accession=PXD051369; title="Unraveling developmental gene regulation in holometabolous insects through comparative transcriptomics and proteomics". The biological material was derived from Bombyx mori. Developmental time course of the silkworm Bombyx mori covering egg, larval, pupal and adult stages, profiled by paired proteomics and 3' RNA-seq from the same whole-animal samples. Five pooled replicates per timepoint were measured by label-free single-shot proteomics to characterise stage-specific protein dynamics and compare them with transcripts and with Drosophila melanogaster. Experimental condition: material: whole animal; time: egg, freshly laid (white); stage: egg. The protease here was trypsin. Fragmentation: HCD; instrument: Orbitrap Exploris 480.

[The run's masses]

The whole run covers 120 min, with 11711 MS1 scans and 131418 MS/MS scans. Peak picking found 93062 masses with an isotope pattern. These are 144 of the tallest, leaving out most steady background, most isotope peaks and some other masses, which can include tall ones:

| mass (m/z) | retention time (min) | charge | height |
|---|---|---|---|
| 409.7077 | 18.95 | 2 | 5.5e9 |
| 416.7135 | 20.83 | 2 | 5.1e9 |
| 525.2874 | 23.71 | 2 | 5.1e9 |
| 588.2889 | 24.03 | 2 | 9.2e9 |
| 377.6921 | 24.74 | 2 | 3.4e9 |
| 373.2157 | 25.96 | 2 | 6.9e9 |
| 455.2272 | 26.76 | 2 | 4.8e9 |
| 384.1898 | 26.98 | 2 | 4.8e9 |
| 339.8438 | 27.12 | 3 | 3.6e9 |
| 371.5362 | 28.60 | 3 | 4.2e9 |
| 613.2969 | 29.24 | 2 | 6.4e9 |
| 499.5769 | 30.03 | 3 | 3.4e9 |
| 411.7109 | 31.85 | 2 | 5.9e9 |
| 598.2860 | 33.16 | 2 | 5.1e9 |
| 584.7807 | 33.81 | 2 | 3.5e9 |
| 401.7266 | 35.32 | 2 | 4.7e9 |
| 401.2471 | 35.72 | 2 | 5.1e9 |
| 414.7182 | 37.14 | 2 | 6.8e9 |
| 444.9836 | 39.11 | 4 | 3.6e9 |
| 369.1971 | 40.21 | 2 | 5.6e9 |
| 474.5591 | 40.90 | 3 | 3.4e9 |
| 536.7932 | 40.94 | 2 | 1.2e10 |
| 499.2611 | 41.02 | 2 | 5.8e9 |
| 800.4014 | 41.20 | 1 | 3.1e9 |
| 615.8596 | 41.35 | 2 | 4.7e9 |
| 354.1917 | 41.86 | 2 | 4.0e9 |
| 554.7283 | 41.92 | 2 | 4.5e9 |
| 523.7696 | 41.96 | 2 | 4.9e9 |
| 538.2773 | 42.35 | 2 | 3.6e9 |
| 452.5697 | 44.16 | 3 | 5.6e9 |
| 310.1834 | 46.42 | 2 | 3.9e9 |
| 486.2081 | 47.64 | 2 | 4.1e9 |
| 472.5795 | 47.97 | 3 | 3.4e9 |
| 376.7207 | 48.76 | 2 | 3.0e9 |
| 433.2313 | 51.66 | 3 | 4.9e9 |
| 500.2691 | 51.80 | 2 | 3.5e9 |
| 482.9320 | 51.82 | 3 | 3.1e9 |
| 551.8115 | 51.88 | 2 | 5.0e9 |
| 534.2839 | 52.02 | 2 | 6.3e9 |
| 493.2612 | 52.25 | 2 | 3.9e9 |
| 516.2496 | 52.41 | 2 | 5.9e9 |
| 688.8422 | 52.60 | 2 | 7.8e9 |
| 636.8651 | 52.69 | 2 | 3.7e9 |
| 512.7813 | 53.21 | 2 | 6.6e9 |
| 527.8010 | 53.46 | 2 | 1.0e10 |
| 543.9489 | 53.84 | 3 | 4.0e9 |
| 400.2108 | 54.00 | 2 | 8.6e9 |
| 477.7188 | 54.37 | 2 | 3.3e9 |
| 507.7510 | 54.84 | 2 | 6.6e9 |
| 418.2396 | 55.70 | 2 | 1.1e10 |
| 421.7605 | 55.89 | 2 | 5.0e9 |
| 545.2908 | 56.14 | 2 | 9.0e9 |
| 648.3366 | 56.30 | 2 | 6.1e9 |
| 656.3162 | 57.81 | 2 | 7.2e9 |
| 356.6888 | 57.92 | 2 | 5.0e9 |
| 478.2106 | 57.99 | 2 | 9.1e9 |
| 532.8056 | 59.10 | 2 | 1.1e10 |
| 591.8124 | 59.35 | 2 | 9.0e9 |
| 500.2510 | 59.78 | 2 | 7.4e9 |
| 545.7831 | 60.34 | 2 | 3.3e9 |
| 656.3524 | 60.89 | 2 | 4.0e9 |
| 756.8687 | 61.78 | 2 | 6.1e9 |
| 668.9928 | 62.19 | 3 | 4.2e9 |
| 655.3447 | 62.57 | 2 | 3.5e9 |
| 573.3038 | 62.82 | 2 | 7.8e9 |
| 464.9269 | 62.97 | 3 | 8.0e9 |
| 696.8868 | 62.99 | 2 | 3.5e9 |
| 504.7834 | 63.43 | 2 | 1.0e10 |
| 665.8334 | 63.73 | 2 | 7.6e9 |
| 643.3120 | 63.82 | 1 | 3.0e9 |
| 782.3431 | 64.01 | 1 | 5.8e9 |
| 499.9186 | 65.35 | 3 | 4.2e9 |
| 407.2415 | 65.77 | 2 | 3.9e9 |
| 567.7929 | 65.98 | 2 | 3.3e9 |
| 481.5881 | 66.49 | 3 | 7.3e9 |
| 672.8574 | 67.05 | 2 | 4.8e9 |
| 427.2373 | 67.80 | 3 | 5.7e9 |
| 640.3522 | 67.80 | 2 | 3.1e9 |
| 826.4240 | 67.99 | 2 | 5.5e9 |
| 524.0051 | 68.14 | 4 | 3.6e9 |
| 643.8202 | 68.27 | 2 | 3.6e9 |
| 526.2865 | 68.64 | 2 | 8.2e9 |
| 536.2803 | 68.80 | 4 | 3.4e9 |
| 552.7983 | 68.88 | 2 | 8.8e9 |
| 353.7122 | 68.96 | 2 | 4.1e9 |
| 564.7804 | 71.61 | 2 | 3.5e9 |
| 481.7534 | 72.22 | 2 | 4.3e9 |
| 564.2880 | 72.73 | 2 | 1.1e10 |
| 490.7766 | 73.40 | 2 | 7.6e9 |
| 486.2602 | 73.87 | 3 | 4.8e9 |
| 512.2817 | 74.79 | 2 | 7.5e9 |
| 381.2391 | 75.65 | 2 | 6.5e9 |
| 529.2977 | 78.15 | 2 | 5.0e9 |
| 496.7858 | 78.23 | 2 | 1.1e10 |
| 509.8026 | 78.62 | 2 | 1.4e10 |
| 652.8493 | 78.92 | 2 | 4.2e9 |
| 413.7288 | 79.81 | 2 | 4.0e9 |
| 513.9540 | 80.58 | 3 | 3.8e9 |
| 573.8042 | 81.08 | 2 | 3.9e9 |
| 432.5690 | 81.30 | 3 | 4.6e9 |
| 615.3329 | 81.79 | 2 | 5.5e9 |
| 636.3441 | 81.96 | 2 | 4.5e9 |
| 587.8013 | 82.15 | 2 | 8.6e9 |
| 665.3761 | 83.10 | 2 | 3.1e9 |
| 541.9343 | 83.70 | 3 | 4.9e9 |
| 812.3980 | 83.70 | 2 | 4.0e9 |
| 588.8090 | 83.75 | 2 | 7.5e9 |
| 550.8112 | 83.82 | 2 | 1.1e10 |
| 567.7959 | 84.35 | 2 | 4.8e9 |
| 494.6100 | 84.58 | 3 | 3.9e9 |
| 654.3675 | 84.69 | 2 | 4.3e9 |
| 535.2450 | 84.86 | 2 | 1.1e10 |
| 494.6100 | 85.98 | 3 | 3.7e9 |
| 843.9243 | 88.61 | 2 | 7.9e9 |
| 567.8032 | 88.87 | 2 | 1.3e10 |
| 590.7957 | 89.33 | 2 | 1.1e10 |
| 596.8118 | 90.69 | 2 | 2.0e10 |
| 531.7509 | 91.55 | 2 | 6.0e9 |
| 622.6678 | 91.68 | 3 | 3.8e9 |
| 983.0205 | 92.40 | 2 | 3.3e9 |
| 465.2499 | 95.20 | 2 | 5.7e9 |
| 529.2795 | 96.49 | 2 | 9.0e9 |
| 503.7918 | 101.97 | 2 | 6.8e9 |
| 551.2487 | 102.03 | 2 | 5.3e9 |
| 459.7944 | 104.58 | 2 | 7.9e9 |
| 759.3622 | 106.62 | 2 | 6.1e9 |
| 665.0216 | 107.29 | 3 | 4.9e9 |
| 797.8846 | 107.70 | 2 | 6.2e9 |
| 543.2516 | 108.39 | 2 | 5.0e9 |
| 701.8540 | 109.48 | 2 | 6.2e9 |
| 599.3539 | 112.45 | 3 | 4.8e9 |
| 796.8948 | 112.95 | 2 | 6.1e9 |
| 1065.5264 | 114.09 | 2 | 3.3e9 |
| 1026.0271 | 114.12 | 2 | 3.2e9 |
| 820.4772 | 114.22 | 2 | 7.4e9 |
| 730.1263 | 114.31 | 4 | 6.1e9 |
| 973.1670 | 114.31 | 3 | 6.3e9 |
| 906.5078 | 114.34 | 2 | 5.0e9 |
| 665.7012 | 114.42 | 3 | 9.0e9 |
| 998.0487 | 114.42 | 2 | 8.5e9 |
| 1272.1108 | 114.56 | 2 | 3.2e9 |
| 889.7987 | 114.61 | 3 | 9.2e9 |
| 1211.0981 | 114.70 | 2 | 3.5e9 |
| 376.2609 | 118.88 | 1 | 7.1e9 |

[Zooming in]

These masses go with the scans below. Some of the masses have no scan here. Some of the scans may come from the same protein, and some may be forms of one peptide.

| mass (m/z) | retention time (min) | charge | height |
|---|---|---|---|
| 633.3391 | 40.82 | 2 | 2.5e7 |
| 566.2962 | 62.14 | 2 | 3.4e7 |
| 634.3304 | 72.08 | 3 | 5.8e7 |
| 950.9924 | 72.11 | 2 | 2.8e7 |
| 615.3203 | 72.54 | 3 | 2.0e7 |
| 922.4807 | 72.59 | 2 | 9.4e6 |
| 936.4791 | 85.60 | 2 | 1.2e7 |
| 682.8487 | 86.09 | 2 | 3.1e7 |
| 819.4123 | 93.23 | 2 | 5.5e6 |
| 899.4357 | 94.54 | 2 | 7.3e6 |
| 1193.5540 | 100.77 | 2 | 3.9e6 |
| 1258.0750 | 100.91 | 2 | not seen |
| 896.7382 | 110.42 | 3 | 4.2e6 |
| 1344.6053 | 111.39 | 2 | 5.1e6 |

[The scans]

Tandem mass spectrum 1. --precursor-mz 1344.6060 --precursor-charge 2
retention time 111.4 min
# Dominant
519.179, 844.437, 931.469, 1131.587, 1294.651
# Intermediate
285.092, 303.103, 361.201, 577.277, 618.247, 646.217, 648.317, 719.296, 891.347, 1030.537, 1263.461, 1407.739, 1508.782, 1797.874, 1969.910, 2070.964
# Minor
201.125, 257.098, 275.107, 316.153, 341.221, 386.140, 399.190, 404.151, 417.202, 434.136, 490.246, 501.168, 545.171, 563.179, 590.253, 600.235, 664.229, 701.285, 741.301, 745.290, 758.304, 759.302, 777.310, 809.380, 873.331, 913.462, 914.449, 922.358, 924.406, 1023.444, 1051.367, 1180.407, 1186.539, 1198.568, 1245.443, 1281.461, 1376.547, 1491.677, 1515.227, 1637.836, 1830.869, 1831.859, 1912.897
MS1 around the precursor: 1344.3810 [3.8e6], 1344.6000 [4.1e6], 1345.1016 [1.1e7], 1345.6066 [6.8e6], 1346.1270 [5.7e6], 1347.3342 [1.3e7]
Peptide: (+26)-M(ox)ETDVTGDC(cam)ETLYTVSPVASEWR
Match probability: 70%
Competing matches: other - 30%
Peak assignments: 931.469 is y8, 1131.587 is y10, 844.437 is y7, 519.179 is b4, 1294.651 is y11, 618.247 is b5, 1030.537 is y9, 361.201 is y2, 2070.964 is y18, 1969.910 is y17, 303.103 is b2, 719.296 is b6, 1407.739 is y12, 1508.782 is y13, 648.317 is y5, 285.092 is b2-18, 577.277 is y4, 1263.461 is b11-18, 891.347 is b8, 1797.874 is y15, 701.285 is b6-18, 501.168 is b4-18, 404.151 is b3, 590.253 is a5, 275.107 is a2, 1637.836 is y14, 490.246 is y3, 1376.547 is b12-18, 1281.461 is b11, 417.202 is int(TDVT), 600.235 is b5-18, 316.153 is int(TDV), 914.449 is y8-17, 1912.897 is y16, 386.140 is b3-18, 758.304 is b7-18, 434.136 is int(TGDC(cam)), 873.331 is b8-18, 913.462 is y8-18, 201.125 is int(VT)

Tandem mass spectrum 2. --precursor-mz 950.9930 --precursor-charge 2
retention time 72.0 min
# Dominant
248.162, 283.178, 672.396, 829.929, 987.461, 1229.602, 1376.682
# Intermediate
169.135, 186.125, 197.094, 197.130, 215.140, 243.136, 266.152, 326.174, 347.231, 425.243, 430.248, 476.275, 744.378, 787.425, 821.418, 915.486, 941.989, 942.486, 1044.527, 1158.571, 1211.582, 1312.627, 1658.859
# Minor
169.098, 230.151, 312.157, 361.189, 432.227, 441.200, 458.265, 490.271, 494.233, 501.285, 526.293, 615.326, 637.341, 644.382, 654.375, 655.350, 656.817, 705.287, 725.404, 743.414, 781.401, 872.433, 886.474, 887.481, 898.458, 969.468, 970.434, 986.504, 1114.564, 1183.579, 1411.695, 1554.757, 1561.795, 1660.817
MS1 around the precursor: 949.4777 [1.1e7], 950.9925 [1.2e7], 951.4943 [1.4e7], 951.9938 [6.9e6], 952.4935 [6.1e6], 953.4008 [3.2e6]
Peptide: ELPK(cam)FANEQDPVEVTK
Match probability: 90%
Competing matches: none found
Peak assignments: 672.396 is y6, 829.929 is y14^2, 283.178 is int(PK(cam)), 248.162 is y2, 1376.682 is y12, 215.140 is a2, 347.231 is y3, 476.275 is y4, 326.174 is int(PVE), 1158.571 is y10, 942.486 is parent-17^2, 1211.582 is b10-18, 430.248 is int(PK(cam)F), 197.130 is int(PV), 941.989 is parent-18^2, 787.425 is y7, 821.418 is y14-17^2, 243.136 is b2, 169.135 is int(PV-28), 425.243 is int(PVEV), 1658.859 is y14, 915.486 is y8, 1044.527 is y9, 230.151 is y2-18, 615.326 is int(PK(cam)FAN), 501.285 is int(PK(cam)FA), 743.414 is b6, 781.401 is y13^2, 458.265 is y4-18, 1561.795 is y13, 969.468 is b8-17, 1114.564 is b9, 526.293 is int(PVEVT), 886.474 is y15^2, 898.458 is y8-17, 441.200 is int(DPVE), 655.350 is b5-17, 312.157 is int(DPV), 725.404 is b6-18, 986.504 is b8, 1554.757 is b13

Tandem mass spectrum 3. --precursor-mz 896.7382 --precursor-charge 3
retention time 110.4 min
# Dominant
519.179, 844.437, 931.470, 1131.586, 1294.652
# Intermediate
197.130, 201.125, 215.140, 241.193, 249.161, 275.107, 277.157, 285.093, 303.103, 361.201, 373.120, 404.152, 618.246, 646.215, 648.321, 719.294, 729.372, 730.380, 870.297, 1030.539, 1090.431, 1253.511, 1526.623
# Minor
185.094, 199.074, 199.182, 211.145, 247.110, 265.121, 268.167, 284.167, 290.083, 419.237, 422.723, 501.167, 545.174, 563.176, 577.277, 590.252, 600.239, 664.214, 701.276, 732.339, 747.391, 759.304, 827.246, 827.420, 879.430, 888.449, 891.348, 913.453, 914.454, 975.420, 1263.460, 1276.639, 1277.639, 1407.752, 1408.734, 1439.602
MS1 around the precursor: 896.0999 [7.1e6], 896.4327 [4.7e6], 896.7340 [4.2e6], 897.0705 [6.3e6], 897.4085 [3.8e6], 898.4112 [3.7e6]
Peptide: (+26)-M(ox)ETDVTGDC(cam)ETLYTVSPVASEWR
Match probability: 85%
Competing matches: other - 15%
Peak assignments: 931.470 is y8, 844.437 is y7, 519.179 is b4, 1131.586 is y10, 1294.652 is y11, 1030.539 is y9, 303.103 is b2, 618.246 is b5, 361.201 is y2, 285.093 is b2-18, 275.107 is a2, 249.161 is int(LY-28), 719.294 is b6, 648.321 is y5, 201.125 is int(VT), 729.372 is y6-18, 404.152 is b3, 215.140 is int(TL), 197.130 is int(PV), 277.157 is int(LY), 501.167 is b4-18, 590.252 is a5, 247.110 is int(YT-18), 577.277 is y4, 891.348 is b8, 290.083 is int(C(cam)E), 422.723 is y7^2, 747.391 is y6, 268.167 is int(PVA), 1277.639 is y11-18 M+1, 1263.460 is b11-18, 265.121 is int(YT), 1276.639 is y11-18, 185.094 is int(SP), 914.454 is y8-18 M+1, 913.453 is y8-18, 600.239 is b5-18

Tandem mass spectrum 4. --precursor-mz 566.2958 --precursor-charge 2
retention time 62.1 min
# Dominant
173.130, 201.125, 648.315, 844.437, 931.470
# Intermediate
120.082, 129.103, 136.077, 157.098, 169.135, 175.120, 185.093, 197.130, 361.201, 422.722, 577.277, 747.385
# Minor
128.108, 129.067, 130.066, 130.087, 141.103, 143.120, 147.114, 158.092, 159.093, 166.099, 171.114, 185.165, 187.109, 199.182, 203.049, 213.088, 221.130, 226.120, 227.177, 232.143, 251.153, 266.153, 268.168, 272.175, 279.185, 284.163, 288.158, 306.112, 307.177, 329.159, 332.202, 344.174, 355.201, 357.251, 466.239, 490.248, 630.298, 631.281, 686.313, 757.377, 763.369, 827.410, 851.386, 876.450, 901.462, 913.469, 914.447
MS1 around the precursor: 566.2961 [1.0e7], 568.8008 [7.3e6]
Against scan 3, the neutral mass is about 1556.62 Da lighter. The peaks in common include scan 3's y2, y4, y5, y6, y7, y7^2 and y8.
Peptide: TVSPVASEWR
Match probability: 99%
Competing matches: none found
Peak assignments: 173.130 is a2, 931.470 is y8, 648.315 is y5, 844.437 is y7, 201.125 is b2, 747.385 is y6, 169.135 is int(PV-28), 577.277 is y4, 422.722 is y7^2, 361.201 is y2, 157.098 is int(SP-28), 175.120 is y1, 185.093 is int(SP), 197.130 is int(PV), 288.158 is b3, 284.163 is int(VSP), 466.239 is y8^2, 355.201 is int(SPVA), 266.153 is int(VSP-18), 268.168 is int(PVA), 344.174 is y2-17, 914.447 is y8-17, 159.093 is Imm-W, 827.410 is y7-17, 490.248 is y3, 158.092 is y1-17, 187.109 is int(VS), 143.120 is int(VA-28), 171.114 is int(VA)

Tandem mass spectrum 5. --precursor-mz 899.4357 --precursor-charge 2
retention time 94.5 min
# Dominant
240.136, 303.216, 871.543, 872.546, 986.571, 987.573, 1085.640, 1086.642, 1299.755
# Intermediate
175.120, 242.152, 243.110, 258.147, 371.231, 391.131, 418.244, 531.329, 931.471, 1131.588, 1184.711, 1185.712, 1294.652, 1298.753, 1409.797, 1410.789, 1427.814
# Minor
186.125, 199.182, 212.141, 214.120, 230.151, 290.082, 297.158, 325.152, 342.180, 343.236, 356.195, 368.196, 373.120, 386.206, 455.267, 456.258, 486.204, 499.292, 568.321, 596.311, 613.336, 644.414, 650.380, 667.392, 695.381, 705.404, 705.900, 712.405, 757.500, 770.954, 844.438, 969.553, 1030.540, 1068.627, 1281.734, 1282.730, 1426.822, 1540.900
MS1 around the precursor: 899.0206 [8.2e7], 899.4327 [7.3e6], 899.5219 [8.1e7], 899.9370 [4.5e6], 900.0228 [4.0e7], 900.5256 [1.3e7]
Against scan 4, the neutral mass is about 666.28 Da heavier. Recurring here: that scan's y1, y7 and y8.
Peptide: C(cam)ETLYTVSPVASEWR
Match probability: 90%
Competing matches: none found
Peak assignments: 175.120 is y1, 1131.588 is y10, 931.471 is y8, 1294.652 is y11, 391.131 is b3, 373.120 is b3-18, 844.438 is y7, 290.082 is b2, 1030.540 is y9, 486.204 is b4-18

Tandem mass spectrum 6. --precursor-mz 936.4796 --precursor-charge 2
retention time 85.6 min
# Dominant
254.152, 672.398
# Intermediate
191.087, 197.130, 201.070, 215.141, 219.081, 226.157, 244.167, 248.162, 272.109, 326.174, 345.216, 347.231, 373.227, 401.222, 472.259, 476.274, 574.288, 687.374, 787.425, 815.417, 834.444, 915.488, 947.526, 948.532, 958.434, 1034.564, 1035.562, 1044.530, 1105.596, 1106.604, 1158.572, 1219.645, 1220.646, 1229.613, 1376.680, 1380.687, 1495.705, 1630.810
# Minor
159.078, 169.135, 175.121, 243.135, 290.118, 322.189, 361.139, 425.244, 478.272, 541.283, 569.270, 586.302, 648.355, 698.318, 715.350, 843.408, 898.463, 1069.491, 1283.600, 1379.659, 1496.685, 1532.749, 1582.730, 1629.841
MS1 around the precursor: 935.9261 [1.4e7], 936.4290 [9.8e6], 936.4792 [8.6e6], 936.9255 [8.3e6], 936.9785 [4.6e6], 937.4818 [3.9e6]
Relative to scan 2, the neutral mass is about 29.03 Da lighter. Shared peaks include scan 2's y3, y4, y6, y7, y8, y9, y10 and y12. Moved by the same mass, divided by the ion's charge: that scan's y14^2 to 815.417.
Peptide: ELPK(fo)FANEQDPVEVTK
Match probability: 90%
Competing matches: none found
Peak assignments: 672.398 is y6, 215.141 is a2, 248.162 is y2, 401.222 is int(PK(fo)F), 1376.680 is y12, 1229.613 is y11, 815.417 is y14^2, 1158.572 is y10, 347.231 is y3, 472.259 is int(PK(fo)FA), 476.274 is y4, 787.425 is y7, 915.488 is y8, 1044.530 is y9, 326.174 is int(PVE), 586.302 is int(PK(fo)FAN), 715.350 is int(PK(fo)FANE), 243.135 is b2, 425.244 is int(PVEV), 898.463 is y8-17, 478.272 is b4-18, 1379.659 is b12-17

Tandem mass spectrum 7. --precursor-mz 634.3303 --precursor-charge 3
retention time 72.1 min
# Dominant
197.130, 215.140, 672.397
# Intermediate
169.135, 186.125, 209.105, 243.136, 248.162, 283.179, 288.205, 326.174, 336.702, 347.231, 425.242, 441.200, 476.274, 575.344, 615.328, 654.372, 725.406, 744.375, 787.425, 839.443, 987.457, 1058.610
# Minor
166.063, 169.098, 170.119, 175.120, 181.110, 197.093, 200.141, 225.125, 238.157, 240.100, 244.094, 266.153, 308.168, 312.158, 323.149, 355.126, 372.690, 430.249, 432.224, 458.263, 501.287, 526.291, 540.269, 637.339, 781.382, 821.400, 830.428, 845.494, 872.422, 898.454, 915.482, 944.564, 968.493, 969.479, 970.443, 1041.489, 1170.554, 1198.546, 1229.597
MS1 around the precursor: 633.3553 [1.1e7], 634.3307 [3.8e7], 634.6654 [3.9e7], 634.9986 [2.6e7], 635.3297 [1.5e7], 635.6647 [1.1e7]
The same neutral mass as scan 2, in a different charge state and at about the same time. Shared peaks include scan 2's b2, y2, y3, y4, y6, y7 and y8.
Peptide: ELPK(cam)FANEQDPVEVTK
Match probability: 70%
Competing matches: other - 30%
Peak assignments: 215.140 is a2, 672.397 is y6, 197.130 is int(PV), 283.179 is int(PK(cam)), 787.425 is y7, 248.162 is y2, 326.174 is int(PVE), 476.274 is y4, 336.702 is y6^2, 744.375 is int(PK(cam)FANE), 615.328 is int(PK(cam)FAN), 243.136 is b2, 347.231 is y3, 425.242 is int(PVEV), 839.443 is b7-18, 575.344 is y5, 169.135 is int(PV-28), 441.200 is int(DPVE), 654.372 is b5-18, 725.406 is b6-18, 430.249 is int(PK(cam)F), 244.094 is int(NE), 225.125 is b2-18, 898.454 is y8-17, 915.482 is y8, 501.287 is int(PK(cam)FA), 526.291 is int(PVEVT), 458.263 is y4-18, 968.493 is b8-18, 969.479 is b8-17, 312.158 is int(DPV), 1229.597 is b10

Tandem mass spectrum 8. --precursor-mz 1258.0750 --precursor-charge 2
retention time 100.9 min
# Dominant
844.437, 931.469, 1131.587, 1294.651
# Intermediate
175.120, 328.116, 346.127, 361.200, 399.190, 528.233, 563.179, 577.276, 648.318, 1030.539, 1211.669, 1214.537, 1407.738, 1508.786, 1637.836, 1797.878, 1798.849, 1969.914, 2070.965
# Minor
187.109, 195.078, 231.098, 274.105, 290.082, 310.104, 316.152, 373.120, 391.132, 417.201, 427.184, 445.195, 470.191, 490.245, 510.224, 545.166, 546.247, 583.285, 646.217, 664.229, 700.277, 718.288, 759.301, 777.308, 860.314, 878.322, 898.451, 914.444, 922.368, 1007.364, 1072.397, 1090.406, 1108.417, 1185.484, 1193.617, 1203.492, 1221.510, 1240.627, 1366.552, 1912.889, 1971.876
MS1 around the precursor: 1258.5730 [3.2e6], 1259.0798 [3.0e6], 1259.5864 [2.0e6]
Compared with scan 5, this peptide measures about 717.28 Da heavier. Shared peaks include that scan's y1, y7, y8, y9, y10 and y11. Shifted by that mass: scan 5's b2 to 1007.364 (b9 here), b3 to 1108.417 (b10 here).
Peptide: ETDVTGDC(cam)ETLYTVSPVASEWR
Match probability: 99%
Competing matches: none found
Peak assignments: 931.469 is y8, 1131.587 is y10, 1294.651 is y11, 844.437 is y7, 1030.539 is y9, 1407.738 is y12, 1508.786 is y13, 1969.914 is y17, 361.200 is y2, 2070.965 is y18, 648.318 is y5, 346.127 is b3, 528.233 is b5-18, 577.276 is y4, 175.120 is y1, 328.116 is b3-18, 1637.836 is y14, 417.201 is a4, 427.184 is b4-18, 445.195 is b4, 1912.889 is y16, 1090.406 is b10-18, 1203.492 is b11-18, 860.314 is b8-18, 546.247 is b5, 490.245 is y3, 878.322 is b8, 718.288 is b7, 316.152 is int(TDV), 700.277 is b7-18, 1221.510 is b11, 391.132 is int(C(cam)ET), 187.109 is int(VS), 1108.417 is b10, 373.120 is int(C(cam)ET-18), 914.444 is y8-17, 290.082 is int(C(cam)E), 1007.364 is b9, 231.098 is b2, 274.105 is int(TGD), 1366.552 is b12-18

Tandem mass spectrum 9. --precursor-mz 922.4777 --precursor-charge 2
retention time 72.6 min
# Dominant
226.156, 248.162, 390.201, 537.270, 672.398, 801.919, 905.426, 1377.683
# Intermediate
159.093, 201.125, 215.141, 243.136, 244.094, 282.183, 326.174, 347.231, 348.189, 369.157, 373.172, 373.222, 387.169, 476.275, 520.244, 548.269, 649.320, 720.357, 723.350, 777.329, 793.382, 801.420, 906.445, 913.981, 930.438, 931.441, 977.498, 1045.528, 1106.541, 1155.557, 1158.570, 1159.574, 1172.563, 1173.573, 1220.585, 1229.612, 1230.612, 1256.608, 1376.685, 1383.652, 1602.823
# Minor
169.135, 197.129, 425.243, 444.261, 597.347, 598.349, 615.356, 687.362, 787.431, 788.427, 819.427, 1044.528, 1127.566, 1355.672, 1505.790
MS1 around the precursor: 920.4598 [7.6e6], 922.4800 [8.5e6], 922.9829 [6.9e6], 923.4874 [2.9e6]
Relative to scan 2, this peptide measures about 57.03 Da lighter. The peaks in common include scan 2's y2, y3, y4, y6, y7, y9, y10 and y12. Moved by the same mass, divided by the ion's charge: that scan's y14^2 to 801.420.
Peptide: ELPKFANEQDPVEVTK
Match probability: 99%
Competing matches: none found
Peak assignments: 672.398 is y6, 248.162 is y2, 215.141 is a2, 347.231 is y3, 476.275 is y4, 1229.612 is y11, 326.174 is int(PVE), 801.420 is y14^2, 1376.685 is y12, 243.136 is b2, 1158.570 is y10, 1172.563 is b10, 1045.528 is y9 M+1, 444.261 is int(PKFA), 597.347 is b5-18, 1044.528 is y9, 787.431 is y7, 425.243 is int(PVEV), 615.356 is b5
Looks chimeric with: ISVYYNEASVATAESGGK, charge 2, m/z 923.45; its peaks: 201.125 is b2, 348.189 is y4, 548.269 is y6, 649.320 is y7, 720.357 is y8, 819.427 is y9, 977.498 is y11, 1106.541 is y12, 1220.585 is y13, 1383.652 is y14

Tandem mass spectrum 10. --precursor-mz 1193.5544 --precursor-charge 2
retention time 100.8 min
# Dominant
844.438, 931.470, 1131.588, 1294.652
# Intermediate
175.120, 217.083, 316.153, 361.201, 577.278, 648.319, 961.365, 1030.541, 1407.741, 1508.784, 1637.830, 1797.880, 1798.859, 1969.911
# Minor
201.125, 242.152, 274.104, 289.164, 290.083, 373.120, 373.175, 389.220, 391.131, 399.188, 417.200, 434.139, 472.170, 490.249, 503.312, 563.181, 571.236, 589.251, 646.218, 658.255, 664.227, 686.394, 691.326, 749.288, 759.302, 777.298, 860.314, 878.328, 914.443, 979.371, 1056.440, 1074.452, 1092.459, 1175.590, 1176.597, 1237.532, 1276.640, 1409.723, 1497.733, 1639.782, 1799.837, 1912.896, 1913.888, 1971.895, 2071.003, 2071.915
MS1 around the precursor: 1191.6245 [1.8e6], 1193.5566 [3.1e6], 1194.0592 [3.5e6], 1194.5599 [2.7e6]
Relative to scan 8, the neutral mass is about 129.04 Da lighter. Shared peaks include that scan's y9, y10, y11, y12, y13, y14, y16 and y17. Moved by the same mass: that scan's b3 to 217.083 (b2 here), b4 to 316.153 (b3 here), b5 to 417.200 (b4 here), b7 to 589.251 (b6 here), b8 to 749.288 (b7 here).
Peptide: TDVTGDC(cam)ETLYTVSPVASEWR
Match probability: 99%
Competing matches: none found
Peak assignments: 931.470 is y8, 1131.588 is y10, 1294.652 is y11, 844.438 is y7, 1030.541 is y9, 1508.784 is y13, 1407.741 is y12, 361.201 is y2, 175.120 is y1, 648.319 is y5, 217.083 is b2, 577.278 is y4, 316.153 is b3, 1637.830 is y14, 1969.911 is y17, 961.365 is b9-18, 417.200 is b4, 979.371 is b9, 1074.452 is b10-18, 589.251 is b6, 878.328 is b8, 1092.459 is b10, 201.125 is int(VT), 391.131 is int(C(cam)ET), 1913.888 is y16 M+1, 290.083 is int(C(cam)E), 373.175 is int(DVTG), 860.314 is b8-18, 571.236 is b6-18, 399.188 is b4-18, 274.104 is int(TGD), 490.249 is y3, 749.288 is b7, 1276.640 is y11-18, 1912.896 is y16, 434.139 is int(TGDC(cam)), 914.443 is y8-17, 373.120 is int(C(cam)ET-18)

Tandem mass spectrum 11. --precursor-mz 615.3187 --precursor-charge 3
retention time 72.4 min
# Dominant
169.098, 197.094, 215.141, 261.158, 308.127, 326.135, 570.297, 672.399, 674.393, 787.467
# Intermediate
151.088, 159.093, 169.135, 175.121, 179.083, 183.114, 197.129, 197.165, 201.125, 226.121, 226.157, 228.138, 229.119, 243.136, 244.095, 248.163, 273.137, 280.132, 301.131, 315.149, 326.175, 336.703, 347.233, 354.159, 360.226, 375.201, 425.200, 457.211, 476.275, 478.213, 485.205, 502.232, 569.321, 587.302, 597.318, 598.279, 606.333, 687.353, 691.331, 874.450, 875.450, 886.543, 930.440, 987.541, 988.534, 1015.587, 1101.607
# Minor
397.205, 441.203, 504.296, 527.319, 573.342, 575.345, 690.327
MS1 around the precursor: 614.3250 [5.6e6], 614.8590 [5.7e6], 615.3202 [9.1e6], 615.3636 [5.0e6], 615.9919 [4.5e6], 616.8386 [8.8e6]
Same neutral mass as scan 9, at another charge and at about the same time. Recurring here: that scan's b2, y2, y3, y4 and y6.
Peptide: ELPKFANEQDPVEVTK
Match probability: 90%
Competing matches: none found
Peak assignments: 215.141 is a2, 672.399 is y6, 248.163 is y2, 336.703 is y6^2, 476.275 is y4, 243.136 is b2, 347.233 is y3, 575.345 is y5

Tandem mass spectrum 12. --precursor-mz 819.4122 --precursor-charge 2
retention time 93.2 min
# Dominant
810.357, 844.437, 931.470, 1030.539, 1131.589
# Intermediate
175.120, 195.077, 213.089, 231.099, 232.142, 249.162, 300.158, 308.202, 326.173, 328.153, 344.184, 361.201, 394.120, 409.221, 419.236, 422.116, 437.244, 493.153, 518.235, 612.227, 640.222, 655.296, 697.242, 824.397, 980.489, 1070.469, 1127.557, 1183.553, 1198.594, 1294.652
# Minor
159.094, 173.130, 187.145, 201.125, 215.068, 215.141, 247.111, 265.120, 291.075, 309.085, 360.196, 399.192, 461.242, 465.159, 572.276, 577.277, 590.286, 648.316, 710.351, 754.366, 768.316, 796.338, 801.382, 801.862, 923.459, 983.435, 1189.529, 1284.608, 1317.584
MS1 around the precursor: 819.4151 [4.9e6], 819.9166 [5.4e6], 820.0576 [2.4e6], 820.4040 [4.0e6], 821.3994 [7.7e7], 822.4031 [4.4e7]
Against scan 5, this peptide measures about 160.05 Da lighter. Recurring here: that scan's y1, y7, y8, y9, y10 and y11.
Peptide: ETLYTVSPVASEWR
Match probability: 90%
Competing matches: none found
Peak assignments: 931.470 is y8, 844.437 is y7, 1131.589 is y10, 1030.539 is y9, 213.089 is b2-18, 326.173 is b3-18, 175.120 is y1, 1294.652 is y11, 361.201 is y2, 231.099 is b2, 344.184 is b3, 215.141 is int(TL), 590.286 is b5-18, 187.145 is int(TL-28), 247.111 is int(YT-18), 265.120 is int(YT), 159.094 is Imm-W, 648.316 is y5, 201.125 is int(TV), 577.277 is y4, 173.130 is int(TV-28)

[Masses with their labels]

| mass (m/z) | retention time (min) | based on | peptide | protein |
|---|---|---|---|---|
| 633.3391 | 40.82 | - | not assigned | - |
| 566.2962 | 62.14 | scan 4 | TVSPVASEWR | VG |
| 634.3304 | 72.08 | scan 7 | ELPK(cam)FANEQDPVEVTK (uncertain) | VG, if the peptide is right |
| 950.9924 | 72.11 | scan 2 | ELPK(cam)FANEQDPVEVTK | VG |
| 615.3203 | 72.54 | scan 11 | ELPKFANEQDPVEVTK | VG |
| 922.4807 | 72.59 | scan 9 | ELPKFANEQDPVEVTK | VG |
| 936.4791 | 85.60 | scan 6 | ELPK(fo)FANEQDPVEVTK | VG |
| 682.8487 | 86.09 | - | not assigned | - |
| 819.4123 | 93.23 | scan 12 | ETLYTVSPVASEWR | VG |
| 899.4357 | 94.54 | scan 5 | C(cam)ETLYTVSPVASEWR | VG |
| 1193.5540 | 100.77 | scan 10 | TDVTGDC(cam)ETLYTVSPVASEWR | VG |
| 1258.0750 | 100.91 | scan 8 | ETDVTGDC(cam)ETLYTVSPVASEWR | VG |
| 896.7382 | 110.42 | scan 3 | (+26)-M(ox)ETDVTGDC(cam)ETLYTVSPVASEWR | VG |
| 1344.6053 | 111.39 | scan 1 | (+26)-M(ox)ETDVTGDC(cam)ETLYTVSPVASEWR (uncertain) | VG, if the peptide is right |

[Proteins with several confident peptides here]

- Scans 2, 3, 4, 5, 6, 8, 9, 10, 11 and 12: 7 peptides of Vitellogenin (VG, Q27309). These scans cover residues 176-198 and 200-215 of its 1782 residues. Scans 1 and 7 may belong here too.